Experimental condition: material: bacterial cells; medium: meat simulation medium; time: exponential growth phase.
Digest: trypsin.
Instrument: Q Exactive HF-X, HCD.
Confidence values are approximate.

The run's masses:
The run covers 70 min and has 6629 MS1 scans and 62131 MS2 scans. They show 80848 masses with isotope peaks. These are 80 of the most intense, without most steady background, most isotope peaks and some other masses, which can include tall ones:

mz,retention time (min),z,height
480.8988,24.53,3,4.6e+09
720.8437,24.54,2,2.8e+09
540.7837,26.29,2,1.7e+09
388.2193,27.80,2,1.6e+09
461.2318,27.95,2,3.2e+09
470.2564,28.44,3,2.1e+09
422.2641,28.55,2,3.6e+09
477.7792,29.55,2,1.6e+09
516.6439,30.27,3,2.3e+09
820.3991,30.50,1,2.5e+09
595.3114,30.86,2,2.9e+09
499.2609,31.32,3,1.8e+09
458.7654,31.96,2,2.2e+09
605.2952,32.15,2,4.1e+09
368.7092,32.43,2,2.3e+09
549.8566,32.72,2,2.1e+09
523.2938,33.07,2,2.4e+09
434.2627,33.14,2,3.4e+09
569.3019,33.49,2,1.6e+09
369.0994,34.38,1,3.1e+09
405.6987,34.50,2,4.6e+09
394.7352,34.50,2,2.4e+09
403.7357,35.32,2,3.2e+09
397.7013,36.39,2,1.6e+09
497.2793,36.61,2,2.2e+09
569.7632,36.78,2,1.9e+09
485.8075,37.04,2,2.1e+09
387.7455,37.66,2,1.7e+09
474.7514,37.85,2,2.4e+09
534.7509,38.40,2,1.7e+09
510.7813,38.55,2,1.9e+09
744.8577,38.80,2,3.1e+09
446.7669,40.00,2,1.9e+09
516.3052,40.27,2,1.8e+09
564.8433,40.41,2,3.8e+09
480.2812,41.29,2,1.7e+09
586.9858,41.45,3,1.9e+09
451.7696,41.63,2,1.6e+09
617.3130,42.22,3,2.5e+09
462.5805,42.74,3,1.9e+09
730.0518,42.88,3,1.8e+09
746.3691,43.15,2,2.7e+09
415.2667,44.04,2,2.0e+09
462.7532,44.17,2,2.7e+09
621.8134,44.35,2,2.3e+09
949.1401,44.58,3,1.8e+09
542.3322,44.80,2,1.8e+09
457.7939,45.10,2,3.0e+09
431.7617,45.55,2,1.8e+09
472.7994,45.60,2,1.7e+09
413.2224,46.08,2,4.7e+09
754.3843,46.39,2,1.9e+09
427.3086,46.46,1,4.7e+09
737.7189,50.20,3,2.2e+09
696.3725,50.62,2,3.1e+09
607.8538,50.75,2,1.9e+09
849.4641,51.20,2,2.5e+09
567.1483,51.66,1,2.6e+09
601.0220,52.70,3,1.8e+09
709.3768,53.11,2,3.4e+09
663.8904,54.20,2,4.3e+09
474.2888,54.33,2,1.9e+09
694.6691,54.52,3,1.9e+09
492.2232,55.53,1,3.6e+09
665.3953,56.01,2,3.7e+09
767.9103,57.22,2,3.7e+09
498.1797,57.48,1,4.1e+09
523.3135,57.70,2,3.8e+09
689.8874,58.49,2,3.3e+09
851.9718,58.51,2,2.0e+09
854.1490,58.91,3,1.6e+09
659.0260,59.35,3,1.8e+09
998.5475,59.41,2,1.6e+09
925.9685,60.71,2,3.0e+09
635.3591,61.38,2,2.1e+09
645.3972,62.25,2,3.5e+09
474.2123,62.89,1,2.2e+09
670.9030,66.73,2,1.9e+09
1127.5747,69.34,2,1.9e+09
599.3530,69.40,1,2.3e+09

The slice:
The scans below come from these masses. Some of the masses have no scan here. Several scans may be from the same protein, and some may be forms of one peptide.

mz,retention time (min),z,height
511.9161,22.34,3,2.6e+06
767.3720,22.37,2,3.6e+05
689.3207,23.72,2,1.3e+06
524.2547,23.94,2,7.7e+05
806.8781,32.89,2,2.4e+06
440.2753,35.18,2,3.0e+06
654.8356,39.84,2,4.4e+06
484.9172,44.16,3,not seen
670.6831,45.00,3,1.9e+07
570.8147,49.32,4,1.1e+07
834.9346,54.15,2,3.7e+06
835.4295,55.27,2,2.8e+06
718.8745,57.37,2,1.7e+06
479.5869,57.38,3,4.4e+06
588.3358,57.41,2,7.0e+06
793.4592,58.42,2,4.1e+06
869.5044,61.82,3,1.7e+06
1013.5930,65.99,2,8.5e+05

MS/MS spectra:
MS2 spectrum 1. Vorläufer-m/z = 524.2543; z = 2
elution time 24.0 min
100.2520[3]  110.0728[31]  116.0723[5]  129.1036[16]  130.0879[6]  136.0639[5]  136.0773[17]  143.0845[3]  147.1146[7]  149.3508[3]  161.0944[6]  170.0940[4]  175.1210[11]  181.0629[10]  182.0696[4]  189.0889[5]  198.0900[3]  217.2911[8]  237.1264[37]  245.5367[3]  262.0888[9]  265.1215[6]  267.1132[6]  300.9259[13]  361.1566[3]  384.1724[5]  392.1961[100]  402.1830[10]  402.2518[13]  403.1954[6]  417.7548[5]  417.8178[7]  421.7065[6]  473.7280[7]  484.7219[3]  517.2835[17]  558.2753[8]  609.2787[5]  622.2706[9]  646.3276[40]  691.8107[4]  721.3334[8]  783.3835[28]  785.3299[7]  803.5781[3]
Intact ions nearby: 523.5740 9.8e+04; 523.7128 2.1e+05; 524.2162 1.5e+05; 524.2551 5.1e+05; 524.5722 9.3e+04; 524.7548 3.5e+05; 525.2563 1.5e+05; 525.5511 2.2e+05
Identified fragments: 175.1210: y1, 402.2518: y3, 517.2835: y4, 646.3276: y5, 783.3835: y6, 392.1961: y6^2+, 473.7280: y7^2+, 265.1215: b2, 402.1830: b3, 384.1724: b3-H2O, 237.1264: a2, 267.1132: internal HE, 110.0728: imm. H, 136.0773: imm. Y
Leading candidate: TYHEDINR [probable]

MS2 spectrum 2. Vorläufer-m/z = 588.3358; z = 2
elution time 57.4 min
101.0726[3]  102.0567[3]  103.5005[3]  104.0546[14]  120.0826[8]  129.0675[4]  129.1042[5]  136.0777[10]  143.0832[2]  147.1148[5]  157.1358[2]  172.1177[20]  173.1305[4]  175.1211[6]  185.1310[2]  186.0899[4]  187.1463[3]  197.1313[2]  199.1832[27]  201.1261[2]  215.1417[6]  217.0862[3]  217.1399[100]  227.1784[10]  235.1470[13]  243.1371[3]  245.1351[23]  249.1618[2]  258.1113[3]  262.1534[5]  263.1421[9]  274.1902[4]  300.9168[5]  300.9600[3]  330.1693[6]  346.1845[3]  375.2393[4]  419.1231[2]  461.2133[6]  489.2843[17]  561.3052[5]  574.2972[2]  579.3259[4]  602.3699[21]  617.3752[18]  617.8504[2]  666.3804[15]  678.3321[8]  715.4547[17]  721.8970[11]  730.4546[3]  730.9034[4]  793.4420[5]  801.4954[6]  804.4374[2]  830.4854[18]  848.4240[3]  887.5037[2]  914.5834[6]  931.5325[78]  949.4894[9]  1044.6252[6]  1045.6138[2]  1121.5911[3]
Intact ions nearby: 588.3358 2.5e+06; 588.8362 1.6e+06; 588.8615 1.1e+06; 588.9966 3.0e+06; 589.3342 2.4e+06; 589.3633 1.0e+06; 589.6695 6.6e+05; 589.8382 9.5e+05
Identified fragments: 175.1211: y1, 262.1534: y2, 375.2393: y3, 489.2843: y4, 602.3699: y5, 715.4547: y6, 830.4854: y7, 931.5325: y8, 1044.6252: y9, 245.1351: b2, 346.1845: b3, 461.2133: b4, 574.2972: b5, 217.1399: a2, 579.3259: precursor-H2O^2+, 173.1305: internal LS-CO, 187.1463: internal IT-CO, 197.1313: internal IT-H2O, 199.1832: internal LL-CO, 201.1261: internal LS, 215.1417: internal IT, 217.0862: internal TD, 227.1784: internal LL, 330.1693: internal ITD, 104.0546: imm. M
Leading candidate: MITDLLNLSR [confident]

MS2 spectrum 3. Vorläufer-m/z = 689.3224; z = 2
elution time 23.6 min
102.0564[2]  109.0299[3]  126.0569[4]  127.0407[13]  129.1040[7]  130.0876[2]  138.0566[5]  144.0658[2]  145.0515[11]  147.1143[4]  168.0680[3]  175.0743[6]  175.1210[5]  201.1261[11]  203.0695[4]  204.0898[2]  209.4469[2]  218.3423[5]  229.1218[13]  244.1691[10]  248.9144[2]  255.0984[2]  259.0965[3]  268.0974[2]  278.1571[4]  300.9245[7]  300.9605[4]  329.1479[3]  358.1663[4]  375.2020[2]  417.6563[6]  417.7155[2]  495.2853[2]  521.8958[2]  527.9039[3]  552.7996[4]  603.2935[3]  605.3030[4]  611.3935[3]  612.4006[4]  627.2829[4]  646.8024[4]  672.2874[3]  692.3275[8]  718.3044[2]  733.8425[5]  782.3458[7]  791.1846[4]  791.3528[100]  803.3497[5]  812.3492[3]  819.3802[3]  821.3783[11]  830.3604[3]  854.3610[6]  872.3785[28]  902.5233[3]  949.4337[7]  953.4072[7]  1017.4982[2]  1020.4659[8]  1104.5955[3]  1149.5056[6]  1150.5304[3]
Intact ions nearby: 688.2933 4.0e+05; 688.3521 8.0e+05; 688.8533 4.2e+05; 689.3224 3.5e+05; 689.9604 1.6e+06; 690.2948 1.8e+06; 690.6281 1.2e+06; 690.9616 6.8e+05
Identified fragments: 175.1210: y1, 375.2020: y3, 605.3030: y5, 692.3275: y6, 821.3783: y7, 949.4337: y8, 1020.4659: y9, 1149.5056: y10, 229.1218: b2, 358.1663: b3, 803.3497: y7-H2O, 201.1261: a2, 102.0564: imm. E
Leading candidate: VEEAQESTEAER [confident]

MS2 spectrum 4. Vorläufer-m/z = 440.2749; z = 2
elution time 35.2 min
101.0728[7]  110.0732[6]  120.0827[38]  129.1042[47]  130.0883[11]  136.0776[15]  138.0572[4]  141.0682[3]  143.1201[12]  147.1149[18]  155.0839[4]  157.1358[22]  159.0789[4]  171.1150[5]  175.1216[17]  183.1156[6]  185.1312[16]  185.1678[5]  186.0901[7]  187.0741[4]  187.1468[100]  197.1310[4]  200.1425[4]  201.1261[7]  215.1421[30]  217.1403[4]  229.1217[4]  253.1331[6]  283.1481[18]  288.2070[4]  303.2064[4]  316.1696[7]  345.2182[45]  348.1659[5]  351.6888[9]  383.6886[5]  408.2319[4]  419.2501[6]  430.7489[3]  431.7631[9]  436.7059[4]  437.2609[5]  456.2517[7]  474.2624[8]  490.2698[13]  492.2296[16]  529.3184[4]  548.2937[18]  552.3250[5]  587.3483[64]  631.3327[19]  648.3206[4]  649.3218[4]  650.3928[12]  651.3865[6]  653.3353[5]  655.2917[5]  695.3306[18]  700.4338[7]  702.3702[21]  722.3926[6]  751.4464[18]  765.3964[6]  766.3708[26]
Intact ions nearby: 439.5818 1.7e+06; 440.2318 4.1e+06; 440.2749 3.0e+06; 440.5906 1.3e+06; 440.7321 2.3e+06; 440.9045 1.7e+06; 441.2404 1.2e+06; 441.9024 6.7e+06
Identified fragments: 147.1149: y1, 303.2064: y3, 650.3928: y6, 751.4464: y7, 130.0883: y1-NH3, 431.7631: precursor-NH3^2+, 120.0827: imm. F
Leading candidate: KTSFLGVK [probable]

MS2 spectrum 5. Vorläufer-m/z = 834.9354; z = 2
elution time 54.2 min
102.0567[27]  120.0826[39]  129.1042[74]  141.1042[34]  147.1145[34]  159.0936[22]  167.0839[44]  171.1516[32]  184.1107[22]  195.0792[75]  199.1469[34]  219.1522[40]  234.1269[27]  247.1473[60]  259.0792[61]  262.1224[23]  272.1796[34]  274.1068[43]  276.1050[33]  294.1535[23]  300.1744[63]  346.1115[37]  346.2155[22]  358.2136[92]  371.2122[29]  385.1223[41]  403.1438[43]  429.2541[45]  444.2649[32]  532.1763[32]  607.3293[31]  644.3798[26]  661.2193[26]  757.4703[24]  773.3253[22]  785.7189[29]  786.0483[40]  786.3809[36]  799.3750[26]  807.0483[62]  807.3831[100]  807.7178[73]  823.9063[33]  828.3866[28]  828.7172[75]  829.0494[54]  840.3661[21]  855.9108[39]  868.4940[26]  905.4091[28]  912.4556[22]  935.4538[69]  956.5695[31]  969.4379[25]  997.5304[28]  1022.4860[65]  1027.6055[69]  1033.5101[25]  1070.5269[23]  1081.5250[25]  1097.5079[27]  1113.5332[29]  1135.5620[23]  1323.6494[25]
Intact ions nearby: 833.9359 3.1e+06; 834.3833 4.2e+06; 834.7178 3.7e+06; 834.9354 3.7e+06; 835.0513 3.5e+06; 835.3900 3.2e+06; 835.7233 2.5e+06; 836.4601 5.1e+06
Identified fragments: 147.1145: y1, 935.4538: y8, 1022.4860: y9, 1135.5620: y10, 1323.6494: y12, 247.1473: b2, 346.2155: b3, 129.1042: y1-H2O, 429.2541: b4-H2O, 219.1522: a2, 120.0826: imm. F
Leading candidate: FVVTSISPMFNGNQK [probable]

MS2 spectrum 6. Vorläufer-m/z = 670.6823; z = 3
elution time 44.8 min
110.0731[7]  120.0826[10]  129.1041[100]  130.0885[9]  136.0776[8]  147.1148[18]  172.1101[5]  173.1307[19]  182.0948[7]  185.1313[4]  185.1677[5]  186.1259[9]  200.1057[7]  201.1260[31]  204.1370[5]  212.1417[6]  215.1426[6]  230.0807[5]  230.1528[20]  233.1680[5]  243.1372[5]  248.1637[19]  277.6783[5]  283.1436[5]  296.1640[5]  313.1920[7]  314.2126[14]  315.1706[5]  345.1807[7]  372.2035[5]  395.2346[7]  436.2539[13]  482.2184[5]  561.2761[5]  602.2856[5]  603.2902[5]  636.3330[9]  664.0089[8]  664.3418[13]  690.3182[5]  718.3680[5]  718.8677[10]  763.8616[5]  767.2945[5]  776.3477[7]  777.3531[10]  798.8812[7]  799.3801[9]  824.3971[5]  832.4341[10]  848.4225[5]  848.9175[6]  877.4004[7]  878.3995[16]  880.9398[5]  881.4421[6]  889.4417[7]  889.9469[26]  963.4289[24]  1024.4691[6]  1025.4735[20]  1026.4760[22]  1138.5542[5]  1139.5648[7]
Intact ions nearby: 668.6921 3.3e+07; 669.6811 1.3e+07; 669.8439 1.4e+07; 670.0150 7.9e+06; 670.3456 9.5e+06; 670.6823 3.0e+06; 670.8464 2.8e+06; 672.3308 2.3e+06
Identified fragments: 147.1148: y1, 963.4289: y8, 482.2184: y8^2+, 798.8812: y14^2+, 848.4225: y15^2+, 200.1057: b2, 313.1920: b3, 129.1041: y1-H2O, 130.0885: y1-NH3, 182.0948: b2-H2O, 296.1640: b3-NH3, 395.2346: b4-NH3, 172.1101: a2, 664.0089: precursor-H2O^3+, 136.0776: imm. Y, 664.3418: precursor-H2O^3+ M+1, 799.3801: y14^2+ M+1, 848.9175: y15^2+ M+1
Leading candidate: QAIVAYVDGKPVGC(+57.02)GC(+57.02)WK via the M+2 peak [probable]

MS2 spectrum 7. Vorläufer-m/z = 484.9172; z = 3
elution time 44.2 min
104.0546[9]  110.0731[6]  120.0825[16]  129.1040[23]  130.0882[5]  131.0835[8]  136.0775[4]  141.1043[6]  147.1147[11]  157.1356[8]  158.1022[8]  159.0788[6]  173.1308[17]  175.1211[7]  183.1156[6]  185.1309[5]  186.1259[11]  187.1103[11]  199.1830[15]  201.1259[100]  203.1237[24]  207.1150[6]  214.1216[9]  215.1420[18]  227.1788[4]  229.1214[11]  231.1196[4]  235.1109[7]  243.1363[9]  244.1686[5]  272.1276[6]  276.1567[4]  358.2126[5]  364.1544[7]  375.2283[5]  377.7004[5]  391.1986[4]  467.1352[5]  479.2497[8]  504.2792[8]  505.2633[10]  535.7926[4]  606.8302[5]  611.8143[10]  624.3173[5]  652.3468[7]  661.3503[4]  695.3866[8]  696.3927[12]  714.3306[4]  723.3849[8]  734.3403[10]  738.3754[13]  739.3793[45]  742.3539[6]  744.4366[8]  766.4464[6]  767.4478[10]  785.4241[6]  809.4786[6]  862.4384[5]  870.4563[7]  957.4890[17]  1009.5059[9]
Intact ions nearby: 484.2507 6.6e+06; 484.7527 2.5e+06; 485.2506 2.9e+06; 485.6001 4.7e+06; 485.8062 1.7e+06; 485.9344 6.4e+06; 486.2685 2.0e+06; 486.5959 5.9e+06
Identified fragments: 175.1211: y1, 391.1986: y3, 504.2792: y4, 734.3403: y6, 862.4384: y7, 1009.5059: y8, 611.8143: y10^2+, 661.3503: y11^2+, 231.1196: b2, 652.3468: y11-H2O^2+, 203.1237: a2, 104.0546: imm. M, 120.0825: imm. F
Leading candidate: MVNVFKDDISER [confident]
Likely interfering peptide: IEAAISFVEHNPK, 3+, precursor 485.60. Ions: 147.1147: y1, 243.1363: b2, 244.1686: y2, 358.2126: y3, 624.3173: y5, 723.3849: y6, 870.4563: y7, 957.4890: y8

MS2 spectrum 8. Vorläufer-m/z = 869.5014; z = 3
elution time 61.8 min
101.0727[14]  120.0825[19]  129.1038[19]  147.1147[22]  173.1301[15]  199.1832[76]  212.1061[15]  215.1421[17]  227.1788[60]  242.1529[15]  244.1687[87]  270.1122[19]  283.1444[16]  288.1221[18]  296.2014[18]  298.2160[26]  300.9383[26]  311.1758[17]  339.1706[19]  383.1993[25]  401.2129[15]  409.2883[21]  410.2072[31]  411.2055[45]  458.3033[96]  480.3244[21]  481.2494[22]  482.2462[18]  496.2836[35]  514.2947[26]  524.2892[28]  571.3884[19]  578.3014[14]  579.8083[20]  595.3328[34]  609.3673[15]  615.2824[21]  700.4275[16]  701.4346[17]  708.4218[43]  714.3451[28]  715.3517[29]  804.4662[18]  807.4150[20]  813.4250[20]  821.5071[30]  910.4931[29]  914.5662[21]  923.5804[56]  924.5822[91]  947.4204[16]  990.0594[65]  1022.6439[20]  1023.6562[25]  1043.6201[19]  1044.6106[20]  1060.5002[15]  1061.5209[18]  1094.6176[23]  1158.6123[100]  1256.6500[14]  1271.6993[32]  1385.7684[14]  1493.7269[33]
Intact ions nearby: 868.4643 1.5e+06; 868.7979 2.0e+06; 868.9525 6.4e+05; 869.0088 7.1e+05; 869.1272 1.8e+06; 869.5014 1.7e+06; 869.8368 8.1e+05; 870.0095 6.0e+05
Identified fragments: 147.1147: y1, 1158.6123: y10, 579.8083: y10^2+, 1271.6993: y11, 990.0594: y18^2+, 227.1788: b2, 298.2160: b3, 514.2947: b5, 129.1038: y1-H2O, 1094.6176: y10-CH4SO, 496.2836: b5-H2O, 609.3673: b6-H2O, 199.1832: a2, 270.1122: internal AES-H2O, 283.1444: internal PNA, 288.1221: internal AES, 411.2055: internal PNAQ, 524.2892: internal PNAQL, 101.0727: imm. Q, 120.0825: imm. F
Leading candidate: LIAESIPNAQLAIIPAADHFLIM(+15.99)K via the M+1 peak [probable]

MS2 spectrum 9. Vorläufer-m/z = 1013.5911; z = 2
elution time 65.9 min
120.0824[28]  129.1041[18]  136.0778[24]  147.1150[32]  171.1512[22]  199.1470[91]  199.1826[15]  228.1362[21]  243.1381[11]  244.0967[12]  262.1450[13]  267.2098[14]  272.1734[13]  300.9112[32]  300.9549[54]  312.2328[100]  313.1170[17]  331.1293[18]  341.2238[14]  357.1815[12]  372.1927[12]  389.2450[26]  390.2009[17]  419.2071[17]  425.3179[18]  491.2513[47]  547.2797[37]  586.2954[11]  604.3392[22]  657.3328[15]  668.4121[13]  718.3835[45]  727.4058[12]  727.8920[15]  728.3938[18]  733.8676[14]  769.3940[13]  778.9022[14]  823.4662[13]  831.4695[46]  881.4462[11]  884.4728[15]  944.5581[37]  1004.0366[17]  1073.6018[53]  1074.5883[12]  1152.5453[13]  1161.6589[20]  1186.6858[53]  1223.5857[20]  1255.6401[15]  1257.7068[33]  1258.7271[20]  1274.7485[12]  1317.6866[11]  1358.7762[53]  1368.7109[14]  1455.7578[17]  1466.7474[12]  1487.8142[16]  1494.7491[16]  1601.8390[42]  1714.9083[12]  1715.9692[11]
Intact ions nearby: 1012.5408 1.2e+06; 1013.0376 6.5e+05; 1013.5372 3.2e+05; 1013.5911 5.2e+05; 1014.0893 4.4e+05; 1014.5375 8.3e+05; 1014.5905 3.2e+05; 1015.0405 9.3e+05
Identified fragments: 147.1150: y1, 262.1450: y2, 390.2009: y3, 491.2513: y4, 604.3392: y5, 718.3835: y6, 831.4695: y7, 944.5581: y8, 1073.6018: y9, 1186.6858: y10, 1358.7762: y12, 1487.8142: y13, 199.1470: b2, 312.2328: b3, 425.3179: b4, 668.4121: b6, 129.1041: y1-H2O, 372.1927: y3-H2O, 823.4662: b8-NH3, 171.1512: a2, 228.1362: internal IN, 243.1381: internal LE, 244.0967: internal NE, 341.2238: internal IIN, 357.1815: internal INE
Leading candidate: VVIINETALELLNLTQDK [confident]

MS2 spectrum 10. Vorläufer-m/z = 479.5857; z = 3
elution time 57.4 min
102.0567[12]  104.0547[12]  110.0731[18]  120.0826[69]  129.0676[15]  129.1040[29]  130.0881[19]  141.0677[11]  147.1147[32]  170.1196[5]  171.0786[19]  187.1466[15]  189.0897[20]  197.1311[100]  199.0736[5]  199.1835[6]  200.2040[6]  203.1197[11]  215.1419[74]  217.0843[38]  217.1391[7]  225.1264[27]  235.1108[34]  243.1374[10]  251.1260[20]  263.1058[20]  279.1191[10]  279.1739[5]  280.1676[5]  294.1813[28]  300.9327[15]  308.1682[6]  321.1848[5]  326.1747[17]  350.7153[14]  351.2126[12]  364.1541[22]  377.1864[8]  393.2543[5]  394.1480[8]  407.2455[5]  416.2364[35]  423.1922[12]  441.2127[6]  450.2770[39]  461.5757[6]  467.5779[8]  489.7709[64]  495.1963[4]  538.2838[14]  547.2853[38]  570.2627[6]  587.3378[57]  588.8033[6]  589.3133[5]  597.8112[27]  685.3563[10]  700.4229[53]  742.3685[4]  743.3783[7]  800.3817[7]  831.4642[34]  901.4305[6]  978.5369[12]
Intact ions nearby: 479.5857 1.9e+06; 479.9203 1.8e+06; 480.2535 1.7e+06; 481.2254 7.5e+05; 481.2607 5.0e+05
Identified fragments: 147.1147: y1, 294.1813: y2, 393.2543: y3, 197.1311: y3^2+, 450.2770: y4, 587.3378: y5, 700.4229: y6, 350.7153: y6^2+, 831.4642: y7, 416.2364: y7^2+, 978.5369: y8, 489.7709: y8^2+, 547.2853: y9^2+, 597.8112: y10^2+, 243.1374: b2, 129.1040: y1-H2O, 130.0881: y1-NH3, 538.2838: y9-H2O^2+, 588.8033: y10-H2O^2+, 225.1264: b2-H2O, 326.1747: b3-H2O, 102.0567: a1, 215.1419: a2, 189.0897: internal TD-CO, 199.0736: internal TD-H2O, 217.0843: internal TD, 235.1108: internal DF-CO, 251.1260: internal FM-CO, 263.1058: internal DF, 279.1191: internal FM, 364.1541: internal TDF, 394.1480: internal DFM, 407.2455: internal LHGV, 495.1963: internal TDFM, 104.0547: imm. M, 110.0731: imm. H, 120.0826: imm. F
Leading candidate: ELTDFMLHGVFK [confident]

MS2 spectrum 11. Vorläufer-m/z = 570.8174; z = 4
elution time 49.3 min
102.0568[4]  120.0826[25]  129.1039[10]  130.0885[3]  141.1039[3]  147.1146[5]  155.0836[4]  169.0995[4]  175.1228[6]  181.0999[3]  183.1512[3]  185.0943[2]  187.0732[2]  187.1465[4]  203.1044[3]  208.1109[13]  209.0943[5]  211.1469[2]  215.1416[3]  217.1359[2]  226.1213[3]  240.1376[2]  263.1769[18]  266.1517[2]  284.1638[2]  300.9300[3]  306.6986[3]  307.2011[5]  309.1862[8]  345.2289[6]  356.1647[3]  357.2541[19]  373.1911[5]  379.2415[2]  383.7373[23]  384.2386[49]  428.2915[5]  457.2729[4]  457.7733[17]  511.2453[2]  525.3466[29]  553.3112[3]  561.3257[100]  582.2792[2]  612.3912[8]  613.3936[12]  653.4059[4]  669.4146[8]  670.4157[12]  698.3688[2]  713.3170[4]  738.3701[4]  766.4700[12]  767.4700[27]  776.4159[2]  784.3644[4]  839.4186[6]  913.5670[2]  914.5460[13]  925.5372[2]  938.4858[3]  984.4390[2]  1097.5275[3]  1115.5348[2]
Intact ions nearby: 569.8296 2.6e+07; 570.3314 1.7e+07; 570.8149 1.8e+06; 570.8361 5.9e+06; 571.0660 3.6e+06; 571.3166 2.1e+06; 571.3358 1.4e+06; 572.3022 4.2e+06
Identified fragments: no assignments
Leading candidate: unknown

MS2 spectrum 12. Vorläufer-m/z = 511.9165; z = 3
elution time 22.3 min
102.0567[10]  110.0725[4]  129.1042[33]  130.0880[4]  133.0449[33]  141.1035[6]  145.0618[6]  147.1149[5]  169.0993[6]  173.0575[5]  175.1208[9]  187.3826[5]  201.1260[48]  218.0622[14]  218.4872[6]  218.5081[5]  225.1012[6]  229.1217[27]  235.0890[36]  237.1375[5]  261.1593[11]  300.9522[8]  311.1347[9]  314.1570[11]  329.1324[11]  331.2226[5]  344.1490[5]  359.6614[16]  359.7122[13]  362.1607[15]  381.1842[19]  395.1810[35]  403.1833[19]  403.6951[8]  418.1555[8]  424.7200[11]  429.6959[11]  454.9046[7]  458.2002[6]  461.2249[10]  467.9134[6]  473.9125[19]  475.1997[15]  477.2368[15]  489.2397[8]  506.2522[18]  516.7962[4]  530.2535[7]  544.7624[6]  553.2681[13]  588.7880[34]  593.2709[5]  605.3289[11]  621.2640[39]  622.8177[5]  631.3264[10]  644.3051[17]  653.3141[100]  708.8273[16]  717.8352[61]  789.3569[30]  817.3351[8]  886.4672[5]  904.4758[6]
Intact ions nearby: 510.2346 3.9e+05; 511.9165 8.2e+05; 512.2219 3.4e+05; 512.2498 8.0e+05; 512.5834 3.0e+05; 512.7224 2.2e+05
Identified fragments: 175.1208: y1, 331.2226: y2, 424.7200: y7^2+, 489.2397: y8^2+, 553.2681: y9^2+, 588.7880: y10^2+, 653.3141: y11^2+, 717.8352: y12^2+, 229.1217: b2, 544.7624: y9-NH3^2+, 644.3051: y11-H2O^2+, 708.8273: y12-H2O^2+, 201.1260: a2, 102.0567: imm. E
Leading candidate: VEEAQESTEAERR [confident]

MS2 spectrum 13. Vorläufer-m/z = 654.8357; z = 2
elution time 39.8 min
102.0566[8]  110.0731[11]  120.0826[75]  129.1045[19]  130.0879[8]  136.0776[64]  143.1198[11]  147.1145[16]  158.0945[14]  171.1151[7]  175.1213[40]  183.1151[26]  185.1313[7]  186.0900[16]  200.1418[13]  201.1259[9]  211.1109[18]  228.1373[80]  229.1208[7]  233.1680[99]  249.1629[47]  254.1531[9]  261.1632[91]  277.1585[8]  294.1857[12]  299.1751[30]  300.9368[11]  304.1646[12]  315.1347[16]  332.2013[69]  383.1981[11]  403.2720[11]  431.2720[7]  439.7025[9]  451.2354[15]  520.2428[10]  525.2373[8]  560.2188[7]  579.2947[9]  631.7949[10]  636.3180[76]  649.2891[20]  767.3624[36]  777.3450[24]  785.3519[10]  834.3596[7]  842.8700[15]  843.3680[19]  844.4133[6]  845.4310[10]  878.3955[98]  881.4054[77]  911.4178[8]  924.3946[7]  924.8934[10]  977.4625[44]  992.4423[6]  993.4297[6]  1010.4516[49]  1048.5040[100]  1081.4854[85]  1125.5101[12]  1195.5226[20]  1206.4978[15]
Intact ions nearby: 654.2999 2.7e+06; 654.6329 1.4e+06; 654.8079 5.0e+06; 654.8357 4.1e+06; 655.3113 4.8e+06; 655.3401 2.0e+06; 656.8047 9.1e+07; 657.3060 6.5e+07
Identified fragments: 175.1213: y1, 520.2428: y4, 649.2891: y5, 777.3450: y6, 878.3955: y7, 439.7025: y7^2+, 977.4625: y8, 1048.5040: y9, 261.1632: b2, 332.2013: b3, 431.2720: b4, 158.0945: y1-NH3, 233.1680: a2, 143.1198: internal AV-CO, 171.1151: internal AV, 183.1151: internal VT-H2O, 185.1313: internal LA, 201.1259: internal VT, 102.0566: imm. E, 120.0826: imm. F
Leading candidate: FLAVTQEETDR [confident]
Likely interfering peptide: INAENMGQFER, 2+, precursor 654.81. Ions: 228.1373: b2, 299.1751: b3, 304.1646: y2, 451.2354: y3, 579.2947: y4, 636.3180: y5, 767.3624: y6, 881.4054: y7, 1010.4516: y8, 1081.4854: y9

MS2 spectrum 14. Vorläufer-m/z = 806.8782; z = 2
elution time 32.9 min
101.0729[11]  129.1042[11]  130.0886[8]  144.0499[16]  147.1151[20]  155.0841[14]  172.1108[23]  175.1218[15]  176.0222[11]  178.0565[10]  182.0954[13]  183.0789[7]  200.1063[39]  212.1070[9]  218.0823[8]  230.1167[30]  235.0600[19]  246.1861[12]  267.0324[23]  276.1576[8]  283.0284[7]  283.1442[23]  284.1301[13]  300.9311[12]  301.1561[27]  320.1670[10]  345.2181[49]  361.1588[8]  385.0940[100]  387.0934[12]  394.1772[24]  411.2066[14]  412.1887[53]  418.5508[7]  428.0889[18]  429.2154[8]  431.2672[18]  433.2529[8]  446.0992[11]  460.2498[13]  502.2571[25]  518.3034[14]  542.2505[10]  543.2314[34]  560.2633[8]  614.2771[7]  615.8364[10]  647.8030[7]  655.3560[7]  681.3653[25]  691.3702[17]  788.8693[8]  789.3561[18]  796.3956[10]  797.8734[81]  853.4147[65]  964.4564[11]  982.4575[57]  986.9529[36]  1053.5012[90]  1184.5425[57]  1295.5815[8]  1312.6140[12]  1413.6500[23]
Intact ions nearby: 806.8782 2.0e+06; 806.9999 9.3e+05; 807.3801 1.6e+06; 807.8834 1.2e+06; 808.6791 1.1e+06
Identified fragments: 147.1151: y1, 246.1861: y2, 431.2672: y4, 518.3034: y5, 681.3653: y6, 796.3956: y7, 853.4147: y8, 982.4575: y9, 1053.5012: y10, 1184.5425: y11, 1312.6140: y12, 1413.6500: y13, 200.1063: b2, 301.1561: b3, 429.2154: b4, 560.2633: b5, 129.1042: y1-H2O, 130.0886: y1-NH3, 964.4564: y9-H2O, 1295.5815: y12-NH3, 647.8030: y12-H2O^2+, 182.0954: b2-H2O, 183.0789: b2-NH3, 283.1442: b3-H2O, 284.1301: b3-NH3, 411.2066: b4-H2O, 412.1887: b4-NH3, 542.2505: b5-H2O, 543.2314: b5-NH3, 101.0729: a1, 172.1108: a2, 797.8734: precursor-H2O^2+, 212.1070: internal TQ-H2O, 230.1167: internal TQ, 361.1588: internal TQM
Leading candidate: QATQMAEGDYSGQVK [confident]

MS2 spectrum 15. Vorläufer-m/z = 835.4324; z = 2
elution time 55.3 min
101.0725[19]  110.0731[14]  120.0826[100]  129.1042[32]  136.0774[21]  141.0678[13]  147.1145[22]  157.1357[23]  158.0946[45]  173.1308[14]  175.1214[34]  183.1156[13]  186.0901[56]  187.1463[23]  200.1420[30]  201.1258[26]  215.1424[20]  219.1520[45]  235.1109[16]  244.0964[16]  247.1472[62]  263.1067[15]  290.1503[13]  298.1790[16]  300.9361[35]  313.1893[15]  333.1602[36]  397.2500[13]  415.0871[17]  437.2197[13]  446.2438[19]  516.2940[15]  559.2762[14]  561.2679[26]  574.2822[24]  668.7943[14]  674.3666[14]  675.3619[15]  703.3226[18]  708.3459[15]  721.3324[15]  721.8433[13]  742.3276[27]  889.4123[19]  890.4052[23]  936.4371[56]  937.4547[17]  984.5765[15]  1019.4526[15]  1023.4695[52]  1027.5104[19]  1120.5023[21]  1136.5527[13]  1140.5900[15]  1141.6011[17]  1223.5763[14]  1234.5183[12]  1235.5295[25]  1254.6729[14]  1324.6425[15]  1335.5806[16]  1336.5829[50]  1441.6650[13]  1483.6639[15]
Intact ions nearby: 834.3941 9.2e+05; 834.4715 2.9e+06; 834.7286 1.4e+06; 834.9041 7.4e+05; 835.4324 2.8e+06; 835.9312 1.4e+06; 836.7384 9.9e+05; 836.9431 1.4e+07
Compared with scan 5, the neutral mass is about 0.99 Da heavier. Shared peaks include scan 5's b2 and y1. Shifted by that mass: scan 5's y8 to 936.4371, y9 to 1023.4695, y10 to 1136.5527, y12 to 1324.6425.
Identified fragments: 147.1145: y1, 446.2438: y4, 561.2679: y5, 708.3459: y6, 936.4371: y8, 1023.4695: y9, 1136.5527: y10, 1223.5763: y11, 1324.6425: y12, 247.1472: b2, 129.1042: y1-H2O, 516.2940: b5-H2O, 219.1520: a2, 298.1790: internal ISP, 101.0725: imm. Q, 120.0826: imm. F
Leading candidate: FVVTSISPMFN(+0.98)GNQK [confident]

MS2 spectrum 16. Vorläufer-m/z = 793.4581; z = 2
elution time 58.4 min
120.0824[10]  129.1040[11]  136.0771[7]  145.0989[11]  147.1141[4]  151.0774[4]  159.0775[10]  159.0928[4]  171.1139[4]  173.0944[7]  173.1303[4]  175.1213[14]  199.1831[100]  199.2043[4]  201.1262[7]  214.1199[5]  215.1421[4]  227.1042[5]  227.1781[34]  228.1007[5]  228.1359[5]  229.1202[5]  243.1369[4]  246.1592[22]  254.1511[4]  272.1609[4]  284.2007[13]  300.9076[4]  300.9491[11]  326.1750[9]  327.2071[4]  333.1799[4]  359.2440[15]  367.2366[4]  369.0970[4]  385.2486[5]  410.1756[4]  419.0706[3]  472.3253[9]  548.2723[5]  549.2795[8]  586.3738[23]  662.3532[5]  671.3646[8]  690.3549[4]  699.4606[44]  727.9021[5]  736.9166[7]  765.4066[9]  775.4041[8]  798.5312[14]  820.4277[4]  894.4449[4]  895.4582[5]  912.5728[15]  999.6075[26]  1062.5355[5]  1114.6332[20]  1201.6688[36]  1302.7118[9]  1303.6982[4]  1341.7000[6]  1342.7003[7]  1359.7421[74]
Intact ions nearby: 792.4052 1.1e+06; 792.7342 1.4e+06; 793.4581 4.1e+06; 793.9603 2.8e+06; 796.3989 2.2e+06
Identified fragments: 175.1213: y1, 246.1592: y2, 359.2440: y3, 472.3253: y4, 586.3738: y5, 699.4606: y6, 798.5312: y7, 912.5728: y8, 999.6075: y9, 1114.6332: y10, 1201.6688: y11, 1302.7118: y12, 1359.7421: y13, 736.9166: y14^2+, 227.1781: b2, 284.2007: b3, 385.2486: b4, 671.3646: y13-H2O^2+, 367.2366: b4-H2O, 199.1831: a2, 159.0775: internal GT, 171.1139: internal IG, 214.1199: internal NV, 228.1359: internal LN, 327.2071: internal NVL
Leading candidate: LIGTSDSNVLNLIAR [confident]

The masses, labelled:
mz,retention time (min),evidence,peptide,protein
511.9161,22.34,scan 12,VEEAQESTEAERR,walK
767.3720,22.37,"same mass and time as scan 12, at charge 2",VEEAQESTEAERR,walK
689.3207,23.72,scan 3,VEEAQESTEAER,walK
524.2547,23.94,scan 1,TYHEDINR,walK
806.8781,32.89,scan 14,QATQMAEGDYSGQVK,walK
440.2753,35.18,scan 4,KTSFLGVK,Alpha/beta hydrolase (A0AAW9JP28)
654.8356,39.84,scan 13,FLAVTQEETDR,walK
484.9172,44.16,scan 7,MVNVFKDDISER,walK
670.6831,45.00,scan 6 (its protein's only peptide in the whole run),QAIVAYVDGKPVGC(+57.02)GC(+57.02)WK via the M+2 peak,GNAT family N-acetyltransferase (A0AAW9K302) (rests on one peptide)
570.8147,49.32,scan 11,not assigned,-
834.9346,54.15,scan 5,FVVTSISPMFNGNQK,TetR/AcrR family transcriptional regulator (A0AAW9K5Q6)
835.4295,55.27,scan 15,FVVTSISPMFN(+0.98)GNQK,TetR/AcrR family transcriptional regulator (A0AAW9K5Q6)
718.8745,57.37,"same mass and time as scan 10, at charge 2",ELTDFMLHGVFK,TetR/AcrR family transcriptional regulator (A0AAW9K5Q6)
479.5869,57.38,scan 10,ELTDFMLHGVFK,TetR/AcrR family transcriptional regulator (A0AAW9K5Q6)
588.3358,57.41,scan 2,MITDLLNLSR,walK
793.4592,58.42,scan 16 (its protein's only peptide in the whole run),LIGTSDSNVLNLIAR,Ethanolamine utilization protein (A0AAW9K317) (rests on one peptide)
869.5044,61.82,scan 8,LIAESIPNAQLAIIPAADHFLIM(+15.99)K via the M+1 peak,Alpha/beta hydrolase (A0AAW9JP28)
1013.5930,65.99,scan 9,VVIINETALELLNLTQDK,walK

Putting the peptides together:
- Scans 1, 2, 3, 7, 9, 12, 13 and 14: 8 peptides of histidine kinase (walK, A0AAW9JX07). These scans cover residues 42-53, 72-79, 212-226, 247-259, 281-298, 412-422 and 426-435 of its 609 residues.
- Scans 4 and 8: 2 peptides of Alpha/beta hydrolase (RAK27_06910, A0AAW9JP28). These scans cover residues 129-136 and 197-220 of its 245 residues.
- Scans 5, 10 and 15: 2 peptides of TetR/AcrR family transcriptional regulator (RAK27_12820, A0AAW9K5Q6). These scans cover residues 160-174 and 187-198 of its 198 residues.